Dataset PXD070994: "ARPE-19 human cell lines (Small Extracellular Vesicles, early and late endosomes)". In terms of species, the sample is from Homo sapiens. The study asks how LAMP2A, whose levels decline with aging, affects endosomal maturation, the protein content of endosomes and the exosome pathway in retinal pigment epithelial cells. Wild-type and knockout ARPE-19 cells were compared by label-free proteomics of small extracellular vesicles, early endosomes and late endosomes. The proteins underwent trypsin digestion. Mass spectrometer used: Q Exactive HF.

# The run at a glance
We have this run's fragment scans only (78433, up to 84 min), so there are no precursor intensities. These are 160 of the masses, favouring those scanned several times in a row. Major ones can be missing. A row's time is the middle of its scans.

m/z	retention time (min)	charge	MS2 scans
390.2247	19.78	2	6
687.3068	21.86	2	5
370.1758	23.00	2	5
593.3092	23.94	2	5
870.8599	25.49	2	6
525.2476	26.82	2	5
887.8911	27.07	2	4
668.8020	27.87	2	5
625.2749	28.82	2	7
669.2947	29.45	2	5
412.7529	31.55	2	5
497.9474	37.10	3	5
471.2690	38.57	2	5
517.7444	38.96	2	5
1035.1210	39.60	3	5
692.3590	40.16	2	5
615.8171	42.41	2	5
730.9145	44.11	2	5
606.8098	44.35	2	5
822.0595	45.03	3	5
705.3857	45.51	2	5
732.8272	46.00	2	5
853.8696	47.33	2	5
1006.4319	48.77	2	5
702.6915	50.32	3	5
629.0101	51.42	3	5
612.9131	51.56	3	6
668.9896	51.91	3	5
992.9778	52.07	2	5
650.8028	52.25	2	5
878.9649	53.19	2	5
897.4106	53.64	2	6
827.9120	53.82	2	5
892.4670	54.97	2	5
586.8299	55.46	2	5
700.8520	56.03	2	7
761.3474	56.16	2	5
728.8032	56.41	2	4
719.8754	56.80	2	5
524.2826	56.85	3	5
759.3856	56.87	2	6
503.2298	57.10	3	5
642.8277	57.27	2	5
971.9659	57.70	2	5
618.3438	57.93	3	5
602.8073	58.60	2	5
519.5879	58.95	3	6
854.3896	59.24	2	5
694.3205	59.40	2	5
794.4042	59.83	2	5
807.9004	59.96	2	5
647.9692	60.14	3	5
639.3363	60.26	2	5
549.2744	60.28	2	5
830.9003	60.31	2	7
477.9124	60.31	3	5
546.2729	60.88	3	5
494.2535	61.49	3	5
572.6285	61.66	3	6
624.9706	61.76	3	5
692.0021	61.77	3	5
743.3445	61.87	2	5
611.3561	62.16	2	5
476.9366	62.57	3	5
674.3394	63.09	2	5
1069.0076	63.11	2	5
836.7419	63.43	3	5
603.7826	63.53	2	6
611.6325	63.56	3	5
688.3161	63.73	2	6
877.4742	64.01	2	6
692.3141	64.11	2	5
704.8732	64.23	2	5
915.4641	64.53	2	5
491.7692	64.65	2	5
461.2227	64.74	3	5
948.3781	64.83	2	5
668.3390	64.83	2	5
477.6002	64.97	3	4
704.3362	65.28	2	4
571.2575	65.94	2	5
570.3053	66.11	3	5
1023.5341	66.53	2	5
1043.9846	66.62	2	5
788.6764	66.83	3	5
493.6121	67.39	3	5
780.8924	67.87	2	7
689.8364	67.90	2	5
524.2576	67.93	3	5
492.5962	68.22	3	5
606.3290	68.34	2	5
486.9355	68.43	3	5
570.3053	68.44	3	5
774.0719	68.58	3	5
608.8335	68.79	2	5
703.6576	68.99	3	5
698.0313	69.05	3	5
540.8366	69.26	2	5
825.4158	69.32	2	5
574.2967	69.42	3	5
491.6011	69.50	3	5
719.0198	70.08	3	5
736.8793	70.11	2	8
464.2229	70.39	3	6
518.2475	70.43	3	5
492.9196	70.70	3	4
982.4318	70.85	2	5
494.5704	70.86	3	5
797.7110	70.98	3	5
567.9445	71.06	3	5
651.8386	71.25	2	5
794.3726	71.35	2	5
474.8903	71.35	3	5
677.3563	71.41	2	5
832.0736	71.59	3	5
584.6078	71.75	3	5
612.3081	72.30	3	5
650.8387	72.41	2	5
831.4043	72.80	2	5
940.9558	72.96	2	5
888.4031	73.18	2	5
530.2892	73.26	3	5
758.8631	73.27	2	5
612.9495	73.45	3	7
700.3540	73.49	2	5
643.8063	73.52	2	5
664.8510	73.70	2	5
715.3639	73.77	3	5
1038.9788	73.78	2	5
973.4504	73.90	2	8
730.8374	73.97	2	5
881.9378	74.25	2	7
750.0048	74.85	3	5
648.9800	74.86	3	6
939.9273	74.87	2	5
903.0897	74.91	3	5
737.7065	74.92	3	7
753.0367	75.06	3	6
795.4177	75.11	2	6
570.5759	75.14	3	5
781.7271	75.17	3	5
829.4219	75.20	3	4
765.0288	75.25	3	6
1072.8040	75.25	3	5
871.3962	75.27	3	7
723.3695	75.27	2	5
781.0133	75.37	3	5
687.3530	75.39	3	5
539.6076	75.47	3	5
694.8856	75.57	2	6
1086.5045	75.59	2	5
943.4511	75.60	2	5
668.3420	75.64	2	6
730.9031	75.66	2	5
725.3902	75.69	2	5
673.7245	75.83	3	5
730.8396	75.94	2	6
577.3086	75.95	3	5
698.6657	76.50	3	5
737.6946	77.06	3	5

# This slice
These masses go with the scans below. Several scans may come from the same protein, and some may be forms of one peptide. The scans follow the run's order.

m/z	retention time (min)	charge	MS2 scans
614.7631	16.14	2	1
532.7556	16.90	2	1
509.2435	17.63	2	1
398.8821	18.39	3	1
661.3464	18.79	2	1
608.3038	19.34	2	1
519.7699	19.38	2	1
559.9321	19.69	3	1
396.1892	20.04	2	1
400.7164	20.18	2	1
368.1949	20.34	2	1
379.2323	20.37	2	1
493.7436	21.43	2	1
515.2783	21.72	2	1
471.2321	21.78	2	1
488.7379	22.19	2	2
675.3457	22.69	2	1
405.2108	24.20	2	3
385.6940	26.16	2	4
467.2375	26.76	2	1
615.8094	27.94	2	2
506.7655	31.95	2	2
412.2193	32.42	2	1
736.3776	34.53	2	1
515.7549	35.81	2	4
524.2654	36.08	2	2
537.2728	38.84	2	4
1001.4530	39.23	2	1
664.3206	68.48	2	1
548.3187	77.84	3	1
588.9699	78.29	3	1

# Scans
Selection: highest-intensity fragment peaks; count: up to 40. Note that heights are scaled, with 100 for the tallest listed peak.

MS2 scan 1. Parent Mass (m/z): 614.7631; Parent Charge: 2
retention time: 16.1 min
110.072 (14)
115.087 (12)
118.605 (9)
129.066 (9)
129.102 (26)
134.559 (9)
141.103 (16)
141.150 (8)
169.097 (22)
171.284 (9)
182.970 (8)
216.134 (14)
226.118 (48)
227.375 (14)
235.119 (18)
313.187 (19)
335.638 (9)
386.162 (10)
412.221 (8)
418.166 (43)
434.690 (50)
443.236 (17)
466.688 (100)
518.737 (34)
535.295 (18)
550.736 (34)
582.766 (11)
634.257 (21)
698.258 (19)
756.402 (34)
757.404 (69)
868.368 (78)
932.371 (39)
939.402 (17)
Peak identities:
698.258 y5+
418.166 y6++
932.371 y7+
466.688 y7++
550.736 y9++
129.066 b2+
226.118 b3+
634.257 y5-CH4SO+
386.162 y6-CH4SO++
868.368 y7-CH4SO+
434.690 y7-CH4SO++
518.737 y9-CH4SO++
582.766 precursor-CH4SO++
110.072 imm(H)
Match: GAPAPHC[Carbamidomethyl]EM[Oxidation]SR (near certain)
Source protein: Tapasin (TAPBP, O15533)

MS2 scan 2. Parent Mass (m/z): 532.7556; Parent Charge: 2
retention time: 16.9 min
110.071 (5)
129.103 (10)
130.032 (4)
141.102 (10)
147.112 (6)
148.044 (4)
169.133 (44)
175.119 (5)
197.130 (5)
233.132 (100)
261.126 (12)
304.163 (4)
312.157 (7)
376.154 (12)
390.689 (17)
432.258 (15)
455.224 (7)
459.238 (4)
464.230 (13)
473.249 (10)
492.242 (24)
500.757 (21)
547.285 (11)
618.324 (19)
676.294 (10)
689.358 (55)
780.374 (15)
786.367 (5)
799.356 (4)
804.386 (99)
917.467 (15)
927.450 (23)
Peak identities:
147.112 y1+
432.258 y3+
547.285 y4+
618.324 y5+
689.358 y6+
804.386 y7+
917.467 y8+
459.238 y8++
261.126 b2+
376.154 b3+
129.103 y1-H2O+
786.367 y7-H2O+
197.130 b2-CH4SO+
312.157 b3-CH4SO+
233.132 a2+
500.757 precursor-CH4SO++
Match: M[Oxidation]IDAADREK (near certain)
Source protein: ADP-ribosylation factor-like protein 8B (ARL8B, Q9NVJ2)

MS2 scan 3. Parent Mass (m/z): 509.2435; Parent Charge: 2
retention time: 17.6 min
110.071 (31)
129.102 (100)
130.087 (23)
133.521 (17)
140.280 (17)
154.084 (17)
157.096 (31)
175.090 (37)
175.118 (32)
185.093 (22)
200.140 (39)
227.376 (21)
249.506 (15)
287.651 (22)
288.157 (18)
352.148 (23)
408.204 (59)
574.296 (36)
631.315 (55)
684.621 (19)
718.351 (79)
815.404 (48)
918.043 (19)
Peak identities:
175.118 y1+
574.296 y6+
287.651 y6++
631.315 y7+
718.351 y8+
815.404 y9+
408.204 y9++
175.090 a2+
157.096 internal-PS-CO
185.093 internal-PS
Match: MAPSGPGSSAR (very likely)
Source protein: Palmitoyltransferase ZDHHC2 (ZDHHC2, Q9UIJ5)

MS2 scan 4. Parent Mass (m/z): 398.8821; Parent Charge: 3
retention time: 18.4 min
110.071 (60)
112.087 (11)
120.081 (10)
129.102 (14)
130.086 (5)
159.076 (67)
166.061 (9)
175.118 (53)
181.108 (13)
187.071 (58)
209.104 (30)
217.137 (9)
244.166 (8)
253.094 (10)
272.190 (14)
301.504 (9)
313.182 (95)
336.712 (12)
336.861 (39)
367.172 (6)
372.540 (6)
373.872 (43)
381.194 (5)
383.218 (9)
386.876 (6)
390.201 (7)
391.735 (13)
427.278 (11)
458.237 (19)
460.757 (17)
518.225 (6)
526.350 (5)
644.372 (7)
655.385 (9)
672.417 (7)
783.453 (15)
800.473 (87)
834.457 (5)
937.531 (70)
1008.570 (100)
Peak identities:
175.118 y1+
272.190 y4++
672.417 y5+
336.712 y5++
800.473 y6+
937.531 y7+
313.182 y7+++
1008.570 y8+
336.861 y8+++
187.071 b2+
427.278 y3-NH3+
526.350 y4-NH3+
655.385 y5-NH3+
783.453 y6-NH3+
391.735 y6-H2O++
460.757 y7-NH3++
159.076 a2+
181.108 internal-AH-CO
209.104 internal-AH
110.071 imm(H)
112.087 imm(R-NH3)
Match: GEAHQEVLRR (near certain)
Source protein: Palmitoyltransferase ZDHHC2 (ZDHHC2, Q9UIJ5)

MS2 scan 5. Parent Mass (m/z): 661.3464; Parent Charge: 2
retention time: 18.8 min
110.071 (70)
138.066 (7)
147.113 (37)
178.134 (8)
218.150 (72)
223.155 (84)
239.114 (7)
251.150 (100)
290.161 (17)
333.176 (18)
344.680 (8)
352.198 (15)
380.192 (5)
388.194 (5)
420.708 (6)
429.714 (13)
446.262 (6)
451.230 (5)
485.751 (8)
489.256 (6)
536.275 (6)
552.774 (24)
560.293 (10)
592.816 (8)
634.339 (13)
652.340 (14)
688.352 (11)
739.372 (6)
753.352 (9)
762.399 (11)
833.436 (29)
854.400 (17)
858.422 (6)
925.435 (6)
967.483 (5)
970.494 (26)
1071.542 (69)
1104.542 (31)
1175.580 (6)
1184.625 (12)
Peak identities:
147.113 y1+
218.150 y2+
333.176 y3+
446.262 y4+
634.339 y6+
762.399 y7+
833.436 y8+
970.494 y9+
485.751 y9++
1071.542 y10+
536.275 y10++
1184.625 y11+
592.816 y11++
251.150 b2+
352.198 b3+
489.256 b4+
560.293 b5+
688.352 b6+
344.680 b6++
388.194 b7++
1104.542 b10+
552.774 b10++
1175.580 b11+
858.422 b8-H2O+
429.714 b8-H2O++
223.155 a2+
652.340 precursor-H2O++
239.114 internal-TH
110.071 imm(H)
Match: HLTHAQSTLDAK (near certain)
Source protein: 3-beta-hydroxysteroid-Delta(8),Delta(7)-isomerase (EBP, Q15125)

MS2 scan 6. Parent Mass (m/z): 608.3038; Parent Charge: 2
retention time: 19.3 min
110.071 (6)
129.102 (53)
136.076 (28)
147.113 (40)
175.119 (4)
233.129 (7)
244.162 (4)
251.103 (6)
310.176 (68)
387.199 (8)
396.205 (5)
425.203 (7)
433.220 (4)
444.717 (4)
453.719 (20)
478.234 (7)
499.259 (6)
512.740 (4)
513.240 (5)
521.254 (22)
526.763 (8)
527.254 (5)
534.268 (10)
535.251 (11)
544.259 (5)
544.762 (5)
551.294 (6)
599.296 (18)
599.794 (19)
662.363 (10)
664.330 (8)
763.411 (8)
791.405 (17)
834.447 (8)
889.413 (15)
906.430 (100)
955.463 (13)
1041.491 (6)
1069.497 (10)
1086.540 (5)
Peak identities:
147.113 y1+
310.176 y2+
425.203 y3+
433.220 b3+
534.268 b4+
662.363 b5+
791.405 b6+
396.205 b6++
906.430 b7+
453.719 b7++
1069.497 b8+
535.251 b8++
129.102 y1-H2O+
664.330 y5-H2O+
1041.491 y8-H2O+
387.199 b6-H2O++
889.413 b7-NH3+
444.717 b7-H2O++
763.411 a6+
599.296 precursor-H2O++
599.794 precursor-NH3++
136.076 imm(Y)
Match: REFTKEDYK (near certain)
Source protein: UBX domain-containing protein 4 (UBXN4, Q92575)

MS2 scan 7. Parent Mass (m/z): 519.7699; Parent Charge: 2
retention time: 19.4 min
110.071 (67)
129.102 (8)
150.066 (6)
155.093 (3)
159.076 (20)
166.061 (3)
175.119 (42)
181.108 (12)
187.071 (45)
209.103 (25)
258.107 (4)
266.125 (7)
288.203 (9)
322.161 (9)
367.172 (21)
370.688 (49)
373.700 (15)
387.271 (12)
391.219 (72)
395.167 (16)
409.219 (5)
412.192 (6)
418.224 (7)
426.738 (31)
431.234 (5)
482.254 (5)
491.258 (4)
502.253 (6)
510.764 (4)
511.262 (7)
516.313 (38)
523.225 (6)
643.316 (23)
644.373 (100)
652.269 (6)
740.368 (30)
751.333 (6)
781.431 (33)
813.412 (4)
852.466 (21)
Relative to scan 4, this peptide measures about 156.10 Da lighter. Recurring here: that scan's b2+ and y1+. Shifted by that mass: scan 4's y5+ to 516.313 (y4+ here), y6+ to 644.373 (y5+ here), y7+ to 781.431 (y6+ here), y8+ to 852.466 (y7+ here).
Peak identities:
175.119 y1+
288.203 y2+
387.271 y3+
516.313 y4+
644.373 y5+
781.431 y6+
391.219 y6++
852.466 y7+
426.738 y7++
491.258 y8++
187.071 b2+
258.107 b3+
395.167 b4+
523.225 b5+
652.269 b6+
751.333 b7+
418.224 y7-NH3++
482.254 y8-H2O++
159.076 a2+
367.172 a4+
510.764 precursor-H2O++
511.262 precursor-NH3++
181.108 internal-AH-CO
209.103 internal-AH
266.125 internal-HQ
110.071 imm(H)
Match: GEAHQEVLR (near certain)
Source protein: Palmitoyltransferase ZDHHC2 (ZDHHC2, Q9UIJ5)

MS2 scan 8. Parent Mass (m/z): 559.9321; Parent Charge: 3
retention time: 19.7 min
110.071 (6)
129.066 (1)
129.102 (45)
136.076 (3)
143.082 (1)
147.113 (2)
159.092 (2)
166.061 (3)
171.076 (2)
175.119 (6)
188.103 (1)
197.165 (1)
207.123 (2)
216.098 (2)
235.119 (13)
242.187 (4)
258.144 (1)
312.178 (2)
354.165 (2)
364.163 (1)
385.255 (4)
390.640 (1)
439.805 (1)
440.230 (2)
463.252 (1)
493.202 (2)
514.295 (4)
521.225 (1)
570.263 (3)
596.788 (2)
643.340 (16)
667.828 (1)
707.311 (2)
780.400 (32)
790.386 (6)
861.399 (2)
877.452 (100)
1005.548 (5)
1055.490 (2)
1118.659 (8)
Peak identities:
147.113 y1+
463.252 y4+
1055.490 y10+
596.788 y11++
667.828 y13++
216.098 b2+
129.102 y1-H2O+
258.144 y2-NH3+
188.103 a2+
110.071 imm(H)
136.076 imm(Y)
Match: NTQAAHDGSGIYSTQK (very likely)
Source protein: Carbohydrate sulfotransferase 3 (CHST3, Q7LGC8)

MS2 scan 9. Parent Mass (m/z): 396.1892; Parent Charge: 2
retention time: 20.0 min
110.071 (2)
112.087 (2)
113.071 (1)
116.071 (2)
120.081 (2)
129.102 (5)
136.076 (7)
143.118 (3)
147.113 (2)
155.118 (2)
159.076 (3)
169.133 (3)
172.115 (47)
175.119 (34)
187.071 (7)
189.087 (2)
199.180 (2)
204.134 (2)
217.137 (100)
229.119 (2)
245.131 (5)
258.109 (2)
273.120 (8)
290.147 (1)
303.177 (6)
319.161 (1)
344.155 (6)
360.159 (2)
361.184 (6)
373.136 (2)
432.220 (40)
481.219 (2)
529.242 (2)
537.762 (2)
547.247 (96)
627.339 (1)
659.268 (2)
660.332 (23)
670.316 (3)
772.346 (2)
Peak identities:
175.119 y1+
290.147 y2+
361.184 y3+
432.220 y4+
547.247 y5+
660.332 y6+
245.131 b2+
360.159 b3+
273.120 y2-NH3+
344.155 y3-NH3+
529.242 y5-H2O+
217.137 a2+
159.076 internal-DA-CO
187.071 internal-DA
229.119 internal-ID
258.109 internal-DAA
373.136 internal-DAAD
112.087 imm(R-NH3)
Match: MIDAADR (near certain)
Source protein: ADP-ribosylation factor-like protein 8B (ARL8B, Q9NVJ2)

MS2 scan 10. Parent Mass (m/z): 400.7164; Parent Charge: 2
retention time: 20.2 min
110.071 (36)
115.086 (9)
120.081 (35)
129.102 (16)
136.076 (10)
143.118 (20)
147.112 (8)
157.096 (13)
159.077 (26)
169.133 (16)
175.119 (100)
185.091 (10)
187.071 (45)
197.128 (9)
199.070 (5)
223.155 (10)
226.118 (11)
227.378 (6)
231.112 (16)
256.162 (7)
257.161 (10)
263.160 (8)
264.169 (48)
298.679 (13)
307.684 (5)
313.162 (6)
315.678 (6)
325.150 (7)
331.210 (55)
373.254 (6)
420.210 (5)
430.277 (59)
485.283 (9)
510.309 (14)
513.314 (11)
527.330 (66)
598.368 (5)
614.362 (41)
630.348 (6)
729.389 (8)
Peak identities:
175.119 y1+
331.210 y3+
430.277 y4+
527.330 y5+
264.169 y5++
614.362 y6+
307.684 y6++
729.389 y7+
187.071 b2+
257.161 y2-NH3+
298.679 y6-H2O++
159.077 a2+
129.102 internal-VG-CO
157.096 internal-VG
169.133 internal-PV-CO
185.091 internal-SP
197.128 internal-PV
Match: ADSPVGVR (near certain)
Source protein: V-set and immunoglobulin domain-containing protein 10 (VSIG10, Q8N0Z9)

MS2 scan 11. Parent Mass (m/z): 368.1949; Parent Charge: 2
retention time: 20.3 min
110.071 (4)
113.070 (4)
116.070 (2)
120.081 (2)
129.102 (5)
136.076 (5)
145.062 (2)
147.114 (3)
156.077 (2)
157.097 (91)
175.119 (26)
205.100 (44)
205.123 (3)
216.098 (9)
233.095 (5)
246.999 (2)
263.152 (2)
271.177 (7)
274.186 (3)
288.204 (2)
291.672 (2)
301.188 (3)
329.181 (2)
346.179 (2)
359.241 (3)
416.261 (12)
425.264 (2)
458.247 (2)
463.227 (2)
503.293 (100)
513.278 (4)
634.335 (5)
Peak identities:
175.119 y1+
288.204 y2+
359.241 y3+
416.261 y4+
503.293 y5+
634.335 y6+
233.095 b2+
271.177 y2-NH3+
205.100 a2+
145.062 internal-SG
216.098 internal-SGA
329.181 internal-SGAI
Match: TMSGAIR (near certain)
Source protein: Palmitoyltransferase ZDHHC2 (ZDHHC2, Q9UIJ5)

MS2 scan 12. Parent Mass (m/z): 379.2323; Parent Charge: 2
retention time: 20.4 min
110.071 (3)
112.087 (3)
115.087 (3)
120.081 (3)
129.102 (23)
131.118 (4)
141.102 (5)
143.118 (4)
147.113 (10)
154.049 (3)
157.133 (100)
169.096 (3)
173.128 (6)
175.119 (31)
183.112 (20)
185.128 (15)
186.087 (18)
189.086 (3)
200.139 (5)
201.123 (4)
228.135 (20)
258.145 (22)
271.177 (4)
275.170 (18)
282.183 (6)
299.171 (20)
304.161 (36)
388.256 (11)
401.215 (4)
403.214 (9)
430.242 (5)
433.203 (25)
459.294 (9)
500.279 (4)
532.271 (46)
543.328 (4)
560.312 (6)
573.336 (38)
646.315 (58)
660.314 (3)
Peak identities:
147.113 y1+
275.170 y2+
388.256 y3+
459.294 y4+
573.336 y5+
185.128 b2+
299.171 b3+
129.102 y1-H2O+
258.145 y2-NH3+
157.133 a2+
271.177 a3+
186.087 internal-NA
200.139 internal-IN-CO
228.135 internal-IN
Match: AINAIQK (near certain)
Source protein: Dipeptidyl peptidase 1 (CTSC, P53634)

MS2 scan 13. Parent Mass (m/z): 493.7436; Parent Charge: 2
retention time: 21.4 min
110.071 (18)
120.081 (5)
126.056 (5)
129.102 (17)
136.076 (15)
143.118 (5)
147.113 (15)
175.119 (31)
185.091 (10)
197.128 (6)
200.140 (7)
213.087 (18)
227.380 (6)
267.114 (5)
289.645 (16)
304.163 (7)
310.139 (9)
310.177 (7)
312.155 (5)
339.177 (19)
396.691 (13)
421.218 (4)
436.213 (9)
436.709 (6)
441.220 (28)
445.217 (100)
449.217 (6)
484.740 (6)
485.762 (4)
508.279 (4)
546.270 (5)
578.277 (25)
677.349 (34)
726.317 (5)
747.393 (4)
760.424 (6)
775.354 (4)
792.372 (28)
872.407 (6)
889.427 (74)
Peak identities:
175.119 y1+
304.163 y2+
441.220 y3+
546.270 b4+
197.128 b2-CH4SO+
484.740 precursor-H2O++
110.071 imm(H)
Match: M[Oxidation]LERHER (toss-up) / [Gln->pyro-Glu]-QVPHTHER (long shot)

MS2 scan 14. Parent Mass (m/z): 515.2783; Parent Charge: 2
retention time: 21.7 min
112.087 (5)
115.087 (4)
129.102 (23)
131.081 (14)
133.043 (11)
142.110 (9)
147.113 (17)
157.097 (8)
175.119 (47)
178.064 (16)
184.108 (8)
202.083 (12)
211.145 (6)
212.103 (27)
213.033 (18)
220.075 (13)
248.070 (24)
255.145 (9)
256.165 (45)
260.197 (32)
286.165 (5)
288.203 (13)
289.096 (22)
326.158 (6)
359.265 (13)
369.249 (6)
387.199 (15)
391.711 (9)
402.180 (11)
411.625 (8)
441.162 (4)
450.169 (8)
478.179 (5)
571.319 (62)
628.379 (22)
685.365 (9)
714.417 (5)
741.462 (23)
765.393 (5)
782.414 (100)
Peak identities:
175.119 y1+
387.199 y3+
628.379 y5+
741.462 y6+
289.096 b2+
402.180 b3+
133.043 a1+
112.087 imm(R-NH3)
Match: C[Carbamidomethyl]QLIKPDR (near certain)
Source protein: Palmitoyltransferase ZDHHC2 (ZDHHC2, Q9UIJ5) (or a close relative)

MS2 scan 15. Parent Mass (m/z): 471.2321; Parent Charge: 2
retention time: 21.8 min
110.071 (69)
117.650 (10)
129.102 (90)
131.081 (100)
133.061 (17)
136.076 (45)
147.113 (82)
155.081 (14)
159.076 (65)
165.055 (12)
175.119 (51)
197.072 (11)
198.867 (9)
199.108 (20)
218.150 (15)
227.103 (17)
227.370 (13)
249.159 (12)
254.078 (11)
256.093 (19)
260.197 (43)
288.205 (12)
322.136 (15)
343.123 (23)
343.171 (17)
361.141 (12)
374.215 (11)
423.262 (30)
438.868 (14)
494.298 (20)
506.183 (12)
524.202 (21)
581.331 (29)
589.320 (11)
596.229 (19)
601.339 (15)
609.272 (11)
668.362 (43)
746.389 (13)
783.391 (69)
Peak identities:
147.113 y1+
260.197 y2+
423.262 y3+
494.298 y4+
581.331 y5+
668.362 y6+
783.391 y7+
159.076 b2+
361.141 b4+
129.102 y1-H2O+
256.093 b3-H2O+
343.123 b4-H2O+
131.081 a2+
136.076 imm(Y)
Match: GTDSSAYIK (near certain)
Source protein: UNC93-like protein MFSD11 (MFSD11, O43934)

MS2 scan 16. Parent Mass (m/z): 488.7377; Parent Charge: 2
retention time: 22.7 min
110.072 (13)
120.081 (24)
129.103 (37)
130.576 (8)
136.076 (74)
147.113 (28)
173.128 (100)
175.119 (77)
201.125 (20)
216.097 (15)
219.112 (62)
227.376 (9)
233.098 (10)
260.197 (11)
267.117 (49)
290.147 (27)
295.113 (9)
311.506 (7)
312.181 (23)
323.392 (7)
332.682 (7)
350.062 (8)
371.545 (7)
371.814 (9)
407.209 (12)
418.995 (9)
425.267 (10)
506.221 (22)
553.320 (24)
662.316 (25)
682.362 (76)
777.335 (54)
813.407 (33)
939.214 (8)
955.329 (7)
Peak identities:
175.119 y1+
312.181 y2+
425.267 y3+
553.320 y4+
682.362 y5+
813.407 y6+
407.209 y6++
295.113 b2+
332.682 y5-H2O++
267.117 a2+
110.072 imm(H)
136.076 imm(Y)
Match: YMEQLHR (near certain)
Source protein: Ubiquitin carboxyl-terminal hydrolase 46 (USP46, P62068)

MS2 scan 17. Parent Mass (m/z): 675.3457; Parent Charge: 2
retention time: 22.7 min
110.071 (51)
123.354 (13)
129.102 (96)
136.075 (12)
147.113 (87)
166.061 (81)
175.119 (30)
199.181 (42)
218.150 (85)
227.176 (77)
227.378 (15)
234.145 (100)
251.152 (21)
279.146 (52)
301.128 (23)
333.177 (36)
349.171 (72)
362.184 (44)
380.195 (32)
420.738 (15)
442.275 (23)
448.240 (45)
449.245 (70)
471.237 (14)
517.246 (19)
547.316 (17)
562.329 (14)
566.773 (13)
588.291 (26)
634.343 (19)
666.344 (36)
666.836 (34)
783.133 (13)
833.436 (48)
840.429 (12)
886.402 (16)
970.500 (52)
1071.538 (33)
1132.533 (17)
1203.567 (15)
Against scan 5, this peptide measures about 28.00 Da heavier. The peaks in common include that scan's y1+, y2+, y3+, y6+, y8+, y9+ and y10+. Moved by the same mass: scan 5's b2+ to 279.146, b3+ to 380.195, b4+ to 517.246, b5+ to 588.291, b10+ to 1132.533.
Peak identities:
147.113 y1+
218.150 y2+
333.177 y3+
547.316 y5+
634.343 y6+
833.436 y8+
970.500 y9+
1071.538 y10+
166.061 b1+
279.146 b2+
380.195 b3+
517.246 b4+
588.291 b5+
1132.533 b10+
566.773 b10++
1203.567 b11+
129.102 y1-H2O+
362.184 b3-H2O+
886.402 b8-H2O+
251.152 a2+
666.344 precursor-H2O++
666.836 precursor-NH3++
110.071 imm(H)
Match: [Formyl]-HLTHAQSTLDAK (very likely)
Source protein: 3-beta-hydroxysteroid-Delta(8),Delta(7)-isomerase (EBP, Q15125)

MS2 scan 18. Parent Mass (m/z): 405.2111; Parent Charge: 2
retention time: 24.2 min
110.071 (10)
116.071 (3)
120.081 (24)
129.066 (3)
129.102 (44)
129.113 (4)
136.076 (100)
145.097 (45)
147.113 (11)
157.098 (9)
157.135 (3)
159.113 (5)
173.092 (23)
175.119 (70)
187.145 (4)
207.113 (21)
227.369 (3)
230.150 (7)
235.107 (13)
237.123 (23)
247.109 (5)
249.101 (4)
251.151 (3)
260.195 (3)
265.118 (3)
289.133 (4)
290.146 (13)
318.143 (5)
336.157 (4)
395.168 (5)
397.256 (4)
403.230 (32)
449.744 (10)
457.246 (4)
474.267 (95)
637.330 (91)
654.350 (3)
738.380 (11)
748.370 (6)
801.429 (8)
Peak identities:
175.119 y1+
290.146 y2+
403.230 y3+
474.267 y4+
637.330 y5+
738.380 y6+
173.092 b2+
336.157 b3+
318.143 b3-H2O+
145.097 a2+
207.113 internal-YA-CO
235.107 internal-YA
237.123 internal-TY-CO
247.109 internal-TY-H2O
265.118 internal-TY
129.113 imm(R)
136.076 imm(Y)
Match: ATYALDR (near certain)
Source protein: Glycoprotein endo-alpha-1,2-mannosidase (MANEA, Q5SRI9)

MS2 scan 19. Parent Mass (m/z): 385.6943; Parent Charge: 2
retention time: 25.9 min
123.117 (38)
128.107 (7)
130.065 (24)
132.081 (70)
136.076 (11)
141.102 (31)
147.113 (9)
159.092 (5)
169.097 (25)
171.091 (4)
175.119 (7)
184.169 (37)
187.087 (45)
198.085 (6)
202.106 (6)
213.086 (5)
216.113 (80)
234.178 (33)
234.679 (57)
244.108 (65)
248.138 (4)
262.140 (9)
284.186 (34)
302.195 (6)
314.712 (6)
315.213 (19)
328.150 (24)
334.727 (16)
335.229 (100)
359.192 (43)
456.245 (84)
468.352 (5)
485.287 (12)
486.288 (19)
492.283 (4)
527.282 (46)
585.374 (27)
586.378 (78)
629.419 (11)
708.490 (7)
Peak identities:
147.113 y1+
262.140 y2+
359.192 y3+
456.245 y4+
527.282 y5+
244.108 b2+
216.113 a2+
159.092 imm(W)
Match: GWAPPDK (near certain)
Source protein: Metalloproteinase inhibitor 3 (TIMP3, P35625)

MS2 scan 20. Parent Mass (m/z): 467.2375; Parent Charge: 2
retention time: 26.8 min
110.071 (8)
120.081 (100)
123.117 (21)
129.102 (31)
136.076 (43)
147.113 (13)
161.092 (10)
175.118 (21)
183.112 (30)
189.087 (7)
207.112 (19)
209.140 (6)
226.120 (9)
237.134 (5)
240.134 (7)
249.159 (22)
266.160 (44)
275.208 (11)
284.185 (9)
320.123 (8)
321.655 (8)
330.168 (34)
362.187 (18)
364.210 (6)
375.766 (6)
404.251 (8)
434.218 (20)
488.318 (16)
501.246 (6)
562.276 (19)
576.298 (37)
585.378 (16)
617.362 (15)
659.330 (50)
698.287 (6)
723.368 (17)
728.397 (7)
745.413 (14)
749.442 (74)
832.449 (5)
Peak identities:
147.113 y1+
275.208 y2+
404.251 y3+
576.298 y5+
723.368 y6+
362.187 y6++
129.102 y1-H2O+
183.112 a2+
320.123 internal-FGD
120.081 imm(F)
Match: [Gln->pyro-Glu]-QVFGDEKK (near certain)
Source protein: Palmitoyltransferase ZDHHC2 (ZDHHC2, Q9UIJ5) (or a close relative)

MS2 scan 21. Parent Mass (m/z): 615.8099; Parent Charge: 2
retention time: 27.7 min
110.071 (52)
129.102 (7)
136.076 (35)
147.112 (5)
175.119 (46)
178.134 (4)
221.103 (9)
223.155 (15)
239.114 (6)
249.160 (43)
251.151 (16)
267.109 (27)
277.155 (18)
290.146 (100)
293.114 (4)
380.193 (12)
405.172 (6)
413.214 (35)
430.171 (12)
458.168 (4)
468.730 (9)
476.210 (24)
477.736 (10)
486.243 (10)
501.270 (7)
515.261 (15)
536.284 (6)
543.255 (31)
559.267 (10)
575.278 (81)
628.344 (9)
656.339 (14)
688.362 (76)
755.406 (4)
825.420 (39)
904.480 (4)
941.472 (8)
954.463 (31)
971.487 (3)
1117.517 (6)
Peak identities:
175.119 y1+
290.146 y2+
405.172 y3+
476.210 y4+
575.278 y5+
688.362 y6+
825.420 y7+
413.214 y7++
954.463 y8+
477.736 y8++
1117.517 y9+
559.267 y9++
277.155 b2+
543.255 b4+
656.339 b5+
755.406 b6+
941.472 b8+
468.730 y8-H2O++
249.160 a2+
515.261 a4+
628.344 a5+
223.155 internal-HI-CO
239.114 internal-EH-CO
251.151 internal-HI
267.109 internal-EH
293.114 internal-YE
380.193 internal-EHI
430.171 internal-YEH
110.071 imm(H)
136.076 imm(Y)
Match: LYEHIVADDR (near certain)
Source protein: Lanosterol synthase (LSS, P48449)

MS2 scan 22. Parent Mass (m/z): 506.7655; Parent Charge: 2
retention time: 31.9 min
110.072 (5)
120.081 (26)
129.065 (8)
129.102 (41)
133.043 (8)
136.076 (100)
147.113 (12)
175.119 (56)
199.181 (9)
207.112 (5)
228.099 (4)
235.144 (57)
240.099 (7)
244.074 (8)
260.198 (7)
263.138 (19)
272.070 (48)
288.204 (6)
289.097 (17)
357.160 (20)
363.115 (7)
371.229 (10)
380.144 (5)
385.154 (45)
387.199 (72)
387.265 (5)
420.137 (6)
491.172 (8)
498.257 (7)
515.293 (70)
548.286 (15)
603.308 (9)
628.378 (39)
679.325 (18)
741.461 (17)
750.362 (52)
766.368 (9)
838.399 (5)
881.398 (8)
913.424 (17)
Relative to scan 14, the neutral mass is about 17.03 Da lighter. The peaks in common include scan 14's y1+, y3+, y5+ and y6+. Moved by the same mass: that scan's b2+ to 272.070, b3+ to 385.154.
Peak identities:
175.119 y1+
387.199 y3+
515.293 y4+
628.378 y5+
741.461 y6+
272.070 b2+
385.154 b3+
133.043 a1+
244.074 a2+
357.160 a3+
498.257 precursor-NH3++
Match: C[Carbamidomethyl]Q[Ammonia-loss]LIKPDR (likely)
Source protein: Palmitoyltransferase ZDHHC2 (ZDHHC2, Q9UIJ5) (or a close relative), if the peptide is right

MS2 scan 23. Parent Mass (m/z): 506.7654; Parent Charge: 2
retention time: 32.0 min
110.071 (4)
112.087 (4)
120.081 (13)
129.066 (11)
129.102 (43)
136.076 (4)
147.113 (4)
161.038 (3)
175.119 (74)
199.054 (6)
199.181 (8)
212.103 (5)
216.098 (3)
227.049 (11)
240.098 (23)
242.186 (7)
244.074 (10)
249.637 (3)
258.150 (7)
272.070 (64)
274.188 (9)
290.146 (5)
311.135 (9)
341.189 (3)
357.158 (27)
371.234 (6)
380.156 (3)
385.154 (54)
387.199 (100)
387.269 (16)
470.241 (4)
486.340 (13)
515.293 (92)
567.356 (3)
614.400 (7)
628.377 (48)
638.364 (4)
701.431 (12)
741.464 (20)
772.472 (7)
Against scan 14, this peptide measures about 17.03 Da lighter. Recurring here: scan 14's y1+, y3+, y5+ and y6+. Moved by the same mass: scan 14's b2+ to 272.070, b3+ to 385.154.
Peak identities:
175.119 y1+
290.146 y2+
387.199 y3+
515.293 y4+
258.150 y4++
628.377 y5+
741.464 y6+
371.234 y6++
272.070 b2+
385.154 b3+
249.637 y4-NH3++
244.074 a2+
357.158 a3+
242.186 internal-IK
112.087 imm(R-NH3)
Match: C[Carbamidomethyl]Q[Ammonia-loss]LIKPDR (very likely)
Source protein: Palmitoyltransferase ZDHHC2 (ZDHHC2, Q9UIJ5) (or a close relative)

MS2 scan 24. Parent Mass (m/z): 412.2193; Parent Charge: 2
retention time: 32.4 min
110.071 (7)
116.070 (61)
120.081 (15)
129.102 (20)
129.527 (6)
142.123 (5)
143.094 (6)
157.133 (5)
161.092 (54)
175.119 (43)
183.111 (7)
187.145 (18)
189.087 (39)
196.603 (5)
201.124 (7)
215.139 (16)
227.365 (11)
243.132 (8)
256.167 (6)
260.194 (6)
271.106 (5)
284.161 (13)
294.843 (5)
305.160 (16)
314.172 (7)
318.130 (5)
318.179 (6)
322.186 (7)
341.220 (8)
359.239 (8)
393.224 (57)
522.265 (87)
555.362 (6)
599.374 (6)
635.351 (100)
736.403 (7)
Peak identities:
175.119 y1+
322.186 y2+
393.224 y3+
522.265 y4+
635.351 y5+
318.179 y5++
736.403 y6+
189.087 b2+
305.160 y2-NH3+
284.161 b3-H2O+
161.092 a2+
187.145 internal-TL-CO
215.139 internal-TL
243.132 internal-LE
314.172 internal-LEA
120.081 imm(F)
Match: STLEAFR (near certain)
Source protein: Palmitoyltransferase ZDHHC2 (ZDHHC2, Q9UIJ5)

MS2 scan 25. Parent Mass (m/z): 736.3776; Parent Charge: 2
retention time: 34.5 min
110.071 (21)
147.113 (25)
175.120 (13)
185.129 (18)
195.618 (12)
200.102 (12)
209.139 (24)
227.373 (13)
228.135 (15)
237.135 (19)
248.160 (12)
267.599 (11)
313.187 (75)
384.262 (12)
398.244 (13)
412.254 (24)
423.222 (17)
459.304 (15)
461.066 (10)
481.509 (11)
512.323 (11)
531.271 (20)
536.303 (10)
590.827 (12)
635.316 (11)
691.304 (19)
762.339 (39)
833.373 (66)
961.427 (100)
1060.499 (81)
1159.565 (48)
Peak identities:
175.120 y1+
531.271 y5+
691.304 y6+
762.339 y7+
833.373 y8+
961.427 y9+
1060.499 y10+
1159.565 y11+
185.129 b2+
313.187 b3+
412.254 b4+
384.262 a4+
200.102 internal-AQ
228.135 internal-QV
Match: LAQVVQAAC[Carbamidomethyl]GPAMR (near certain)
Source protein: Carbohydrate sulfotransferase 3 (CHST3, Q7LGC8)

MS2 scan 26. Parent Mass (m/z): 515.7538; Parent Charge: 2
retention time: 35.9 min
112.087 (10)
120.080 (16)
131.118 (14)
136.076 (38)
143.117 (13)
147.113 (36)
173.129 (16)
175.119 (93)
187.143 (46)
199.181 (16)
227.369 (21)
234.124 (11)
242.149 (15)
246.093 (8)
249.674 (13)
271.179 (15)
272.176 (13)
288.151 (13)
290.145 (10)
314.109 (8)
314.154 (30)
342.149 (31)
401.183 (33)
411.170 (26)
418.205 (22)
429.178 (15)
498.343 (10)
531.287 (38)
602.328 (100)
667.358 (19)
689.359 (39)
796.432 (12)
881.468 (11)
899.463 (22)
Peak identities:
175.119 y1+
290.145 y2+
418.205 y3+
531.287 y4+
602.328 y5+
689.359 y6+
899.463 y8+
342.149 b3+
429.178 b4+
401.183 y3-NH3+
411.170 b4-H2O+
314.154 a3+
242.149 internal-IQ
112.087 imm(R-NH3)
Match: MN[Ammonia-loss]LSAIQDR (toss-up)
Source protein: ADP-ribosylation factor-like protein 8B (ARL8B, Q9NVJ2) (or a close relative), if the peptide is right

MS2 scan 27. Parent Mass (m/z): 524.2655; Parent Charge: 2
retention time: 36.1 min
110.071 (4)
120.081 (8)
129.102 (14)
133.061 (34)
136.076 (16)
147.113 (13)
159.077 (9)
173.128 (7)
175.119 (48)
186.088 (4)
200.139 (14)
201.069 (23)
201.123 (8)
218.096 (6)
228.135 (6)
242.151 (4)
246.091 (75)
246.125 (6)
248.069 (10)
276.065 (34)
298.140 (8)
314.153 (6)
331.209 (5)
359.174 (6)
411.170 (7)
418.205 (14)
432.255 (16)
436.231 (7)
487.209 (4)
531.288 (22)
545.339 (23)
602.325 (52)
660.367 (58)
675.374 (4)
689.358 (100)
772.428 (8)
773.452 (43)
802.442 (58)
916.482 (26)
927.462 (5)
Peak identities:
175.119 y1+
418.205 y3+
531.288 y4+
602.325 y5+
689.358 y6+
802.442 y7+
916.482 y8+
246.091 b2+
359.174 b3+
218.096 a2+
159.077 internal-SA
173.128 internal-LS-CO
200.139 internal-NL-CO
201.123 internal-LS
228.135 internal-NL
242.151 internal-IQ
Match: MNLSAIQDR (near certain)
Source protein: ADP-ribosylation factor-like protein 8B (ARL8B, Q9NVJ2) (or a close relative)

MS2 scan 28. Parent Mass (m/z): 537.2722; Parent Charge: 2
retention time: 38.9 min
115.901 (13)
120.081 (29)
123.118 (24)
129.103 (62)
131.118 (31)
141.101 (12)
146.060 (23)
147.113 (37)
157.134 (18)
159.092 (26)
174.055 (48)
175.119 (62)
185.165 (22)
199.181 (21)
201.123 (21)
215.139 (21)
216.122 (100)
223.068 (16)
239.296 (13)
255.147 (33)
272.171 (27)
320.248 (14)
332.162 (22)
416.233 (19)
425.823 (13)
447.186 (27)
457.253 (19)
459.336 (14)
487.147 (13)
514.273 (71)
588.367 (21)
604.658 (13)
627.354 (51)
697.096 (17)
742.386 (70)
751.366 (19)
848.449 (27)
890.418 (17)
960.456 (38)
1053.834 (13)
Peak identities:
175.119 y1+
272.171 y2+
457.253 y4+
514.273 y5+
627.354 y6+
742.386 y7+
960.456 y8+
332.162 b2+
447.186 b3+
255.147 y2-NH3+
159.092 imm(W)
Match: IW[Dioxidation]DIGGQPR (likely) / LW[Dioxidation]DIGGQPR (long shot)
Source protein: ADP-ribosylation factor-like protein 8B (ARL8B, Q9NVJ2) (or a close relative)

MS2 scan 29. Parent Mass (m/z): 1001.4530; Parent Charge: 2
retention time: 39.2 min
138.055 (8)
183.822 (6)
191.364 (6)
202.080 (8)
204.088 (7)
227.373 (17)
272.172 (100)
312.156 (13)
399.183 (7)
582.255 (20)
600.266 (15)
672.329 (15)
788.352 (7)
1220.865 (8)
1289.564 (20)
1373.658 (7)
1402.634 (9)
Peak identities:
272.172 y2+
672.329 y6+
1289.564 y12+
1402.634 y13+
312.156 b3+
399.183 b4+
600.266 b6+
582.255 b6-H2O+
202.080 internal-SN
Match: [Gln->pyro-Glu]-QVTSNSLSGTQEDGLDDPR (very likely)
Source protein: Alpha-2-macroglobulin receptor-associated protein (LRPAP1, P30533)

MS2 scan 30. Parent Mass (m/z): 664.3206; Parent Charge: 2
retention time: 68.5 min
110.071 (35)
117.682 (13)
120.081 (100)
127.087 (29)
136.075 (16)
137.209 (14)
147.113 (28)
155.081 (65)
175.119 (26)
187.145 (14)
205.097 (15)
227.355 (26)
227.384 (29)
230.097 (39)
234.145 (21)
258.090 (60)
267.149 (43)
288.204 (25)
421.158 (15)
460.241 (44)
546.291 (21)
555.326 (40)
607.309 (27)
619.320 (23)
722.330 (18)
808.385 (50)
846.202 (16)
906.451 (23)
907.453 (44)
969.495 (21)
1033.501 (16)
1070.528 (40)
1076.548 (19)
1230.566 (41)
Peak identities: no ion series assigned
Match: no peptide assigned

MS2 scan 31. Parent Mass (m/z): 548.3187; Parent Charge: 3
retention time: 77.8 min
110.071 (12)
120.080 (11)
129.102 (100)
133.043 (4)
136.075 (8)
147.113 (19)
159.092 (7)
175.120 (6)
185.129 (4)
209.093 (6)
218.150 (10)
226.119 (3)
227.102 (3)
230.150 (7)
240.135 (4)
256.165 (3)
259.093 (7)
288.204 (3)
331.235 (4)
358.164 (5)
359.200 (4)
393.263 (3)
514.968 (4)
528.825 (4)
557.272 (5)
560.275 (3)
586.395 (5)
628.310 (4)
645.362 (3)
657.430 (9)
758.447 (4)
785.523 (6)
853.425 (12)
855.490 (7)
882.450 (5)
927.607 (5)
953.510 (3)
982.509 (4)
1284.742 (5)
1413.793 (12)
Peak identities:
147.113 y1+
218.150 y2+
331.235 y3+
586.395 y6+
657.430 y7+
785.523 y8+
393.263 y8++
927.607 y10+
528.825 y11++
1284.742 y13+
1413.793 y14+
230.150 b2+
129.102 y1-H2O+
256.165 internal-AAL
Match: TKEEVEAAKAAALLAK (near certain)
Source protein: UBX domain-containing protein 4 (UBXN4, Q92575)

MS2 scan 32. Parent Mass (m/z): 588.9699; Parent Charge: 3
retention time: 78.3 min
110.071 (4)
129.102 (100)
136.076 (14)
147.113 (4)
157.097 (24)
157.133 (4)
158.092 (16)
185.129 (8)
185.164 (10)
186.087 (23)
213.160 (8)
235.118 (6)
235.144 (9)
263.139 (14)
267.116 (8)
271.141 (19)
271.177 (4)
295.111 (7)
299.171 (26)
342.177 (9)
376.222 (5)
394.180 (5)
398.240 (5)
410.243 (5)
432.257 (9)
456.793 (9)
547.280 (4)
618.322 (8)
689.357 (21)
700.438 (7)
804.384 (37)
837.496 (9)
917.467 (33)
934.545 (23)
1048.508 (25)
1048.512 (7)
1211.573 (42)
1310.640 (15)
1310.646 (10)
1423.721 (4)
Compared with scan 2, the neutral mass is about 700.39 Da heavier. Recurring here: that scan's y1+, y3+, y4+, y5+, y6+, y7+ and y8+.
Peak identities:
147.113 y1+
432.257 y3+
547.280 y4+
618.322 y5+
689.357 y6+
804.384 y7+
917.467 y8+
1048.508 y9+
1211.573 y10+
1310.640 y11+
1423.721 y12+
157.097 b2+
271.141 b3+
342.177 b4+
394.180 y7-NH3++
129.102 a2+
157.133 internal-AI-CO
158.092 internal-NA-CO
185.129 internal-AI
185.164 internal-IV-CO
186.087 internal-NA
213.160 internal-IV
235.144 internal-VY-CO
263.139 internal-VY
267.116 internal-YM-CO
295.111 internal-YM
299.171 internal-NAI
376.222 internal-IVY
398.240 internal-VNAI
136.076 imm(Y)
Match: GVNAIVYMIDAADREK (near certain)
Source protein: ADP-ribosylation factor-like protein 8B (ARL8B, Q9NVJ2)

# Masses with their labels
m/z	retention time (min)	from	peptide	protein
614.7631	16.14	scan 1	GAPAPHC[Carbamidomethyl]EM[Oxidation]SR	TAPBP
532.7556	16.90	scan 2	M[Oxidation]IDAADREK	ARL8B
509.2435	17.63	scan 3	MAPSGPGSSAR	ZDHHC2
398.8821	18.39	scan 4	GEAHQEVLRR	ZDHHC2
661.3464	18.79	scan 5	HLTHAQSTLDAK	EBP
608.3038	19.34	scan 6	REFTKEDYK	UBXN4
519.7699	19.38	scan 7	GEAHQEVLR	ZDHHC2
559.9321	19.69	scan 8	NTQAAHDGSGIYSTQK	CHST3
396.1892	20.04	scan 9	MIDAADR	ARL8B
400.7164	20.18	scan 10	ADSPVGVR	VSIG10
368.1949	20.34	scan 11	TMSGAIR	ZDHHC2
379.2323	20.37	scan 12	AINAIQK	CTSC
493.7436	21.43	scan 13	M[Oxidation]LERHER (only a guess)	-
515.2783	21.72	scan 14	C[Carbamidomethyl]QLIKPDR	ZDHHC2 (or a close relative)
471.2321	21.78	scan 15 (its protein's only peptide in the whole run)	GTDSSAYIK	MFSD11 (rests on one peptide)
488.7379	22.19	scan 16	YMEQLHR	USP46
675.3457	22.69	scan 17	[Formyl]-HLTHAQSTLDAK	EBP
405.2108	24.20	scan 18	ATYALDR	MANEA
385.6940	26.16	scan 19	GWAPPDK	TIMP3
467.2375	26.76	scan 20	[Gln->pyro-Glu]-QVFGDEKK	ZDHHC2 (or a close relative)
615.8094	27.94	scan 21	LYEHIVADDR	LSS
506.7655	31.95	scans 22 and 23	C[Carbamidomethyl]Q[Ammonia-loss]LIKPDR	ZDHHC2 (or a close relative)
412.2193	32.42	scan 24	STLEAFR	ZDHHC2
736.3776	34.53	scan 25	LAQVVQAAC[Carbamidomethyl]GPAMR	CHST3
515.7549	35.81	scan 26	MN[Ammonia-loss]LSAIQDR (uncertain)	ARL8B (or a close relative), if the peptide is right
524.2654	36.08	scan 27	MNLSAIQDR	ARL8B (or a close relative)
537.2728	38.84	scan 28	IW[Dioxidation]DIGGQPR (I or L uncertain)	ARL8B (or a close relative)
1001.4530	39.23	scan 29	[Gln->pyro-Glu]-QVTSNSLSGTQEDGLDDPR	LRPAP1
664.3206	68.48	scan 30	unknown	-
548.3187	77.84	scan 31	TKEEVEAAKAAALLAK	UBXN4
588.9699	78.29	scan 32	GVNAIVYMIDAADREK	ARL8B

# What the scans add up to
- Scans 2, 9, 27, 28 and 32: 5 peptides of ADP-ribosylation factor-like protein 8B (ARL8B, Q9NVJ2). These scans cover residues 69-77, 88-103 and 147-155 of its 186 residues. 2 of the peptides could also come from a close relative. Scan 26 may belong here too.
- Scans 3, 4, 7, 11, 14, 20, 23 and 24: 7 peptides of Palmitoyltransferase ZDHHC2 (ZDHHC2, Q9UIJ5). These scans cover residues 1-11, 101-110, 121-127, 132-139, 241-247 and 270-277 of its 367 residues. 2 of the peptides could also come from a close relative. Scan 22 may belong here too.
- Scans 6 and 31: 2 peptides of UBX domain-containing protein 4 (UBXN4, Q92575). These scans cover residues 286-301 and 369-377 of its 508 residues.
- Scans 8 and 25: 2 peptides of Carbohydrate sulfotransferase 3 (CHST3, Q7LGC8). These scans cover residues 404-419 and 436-449 of its 479 residues.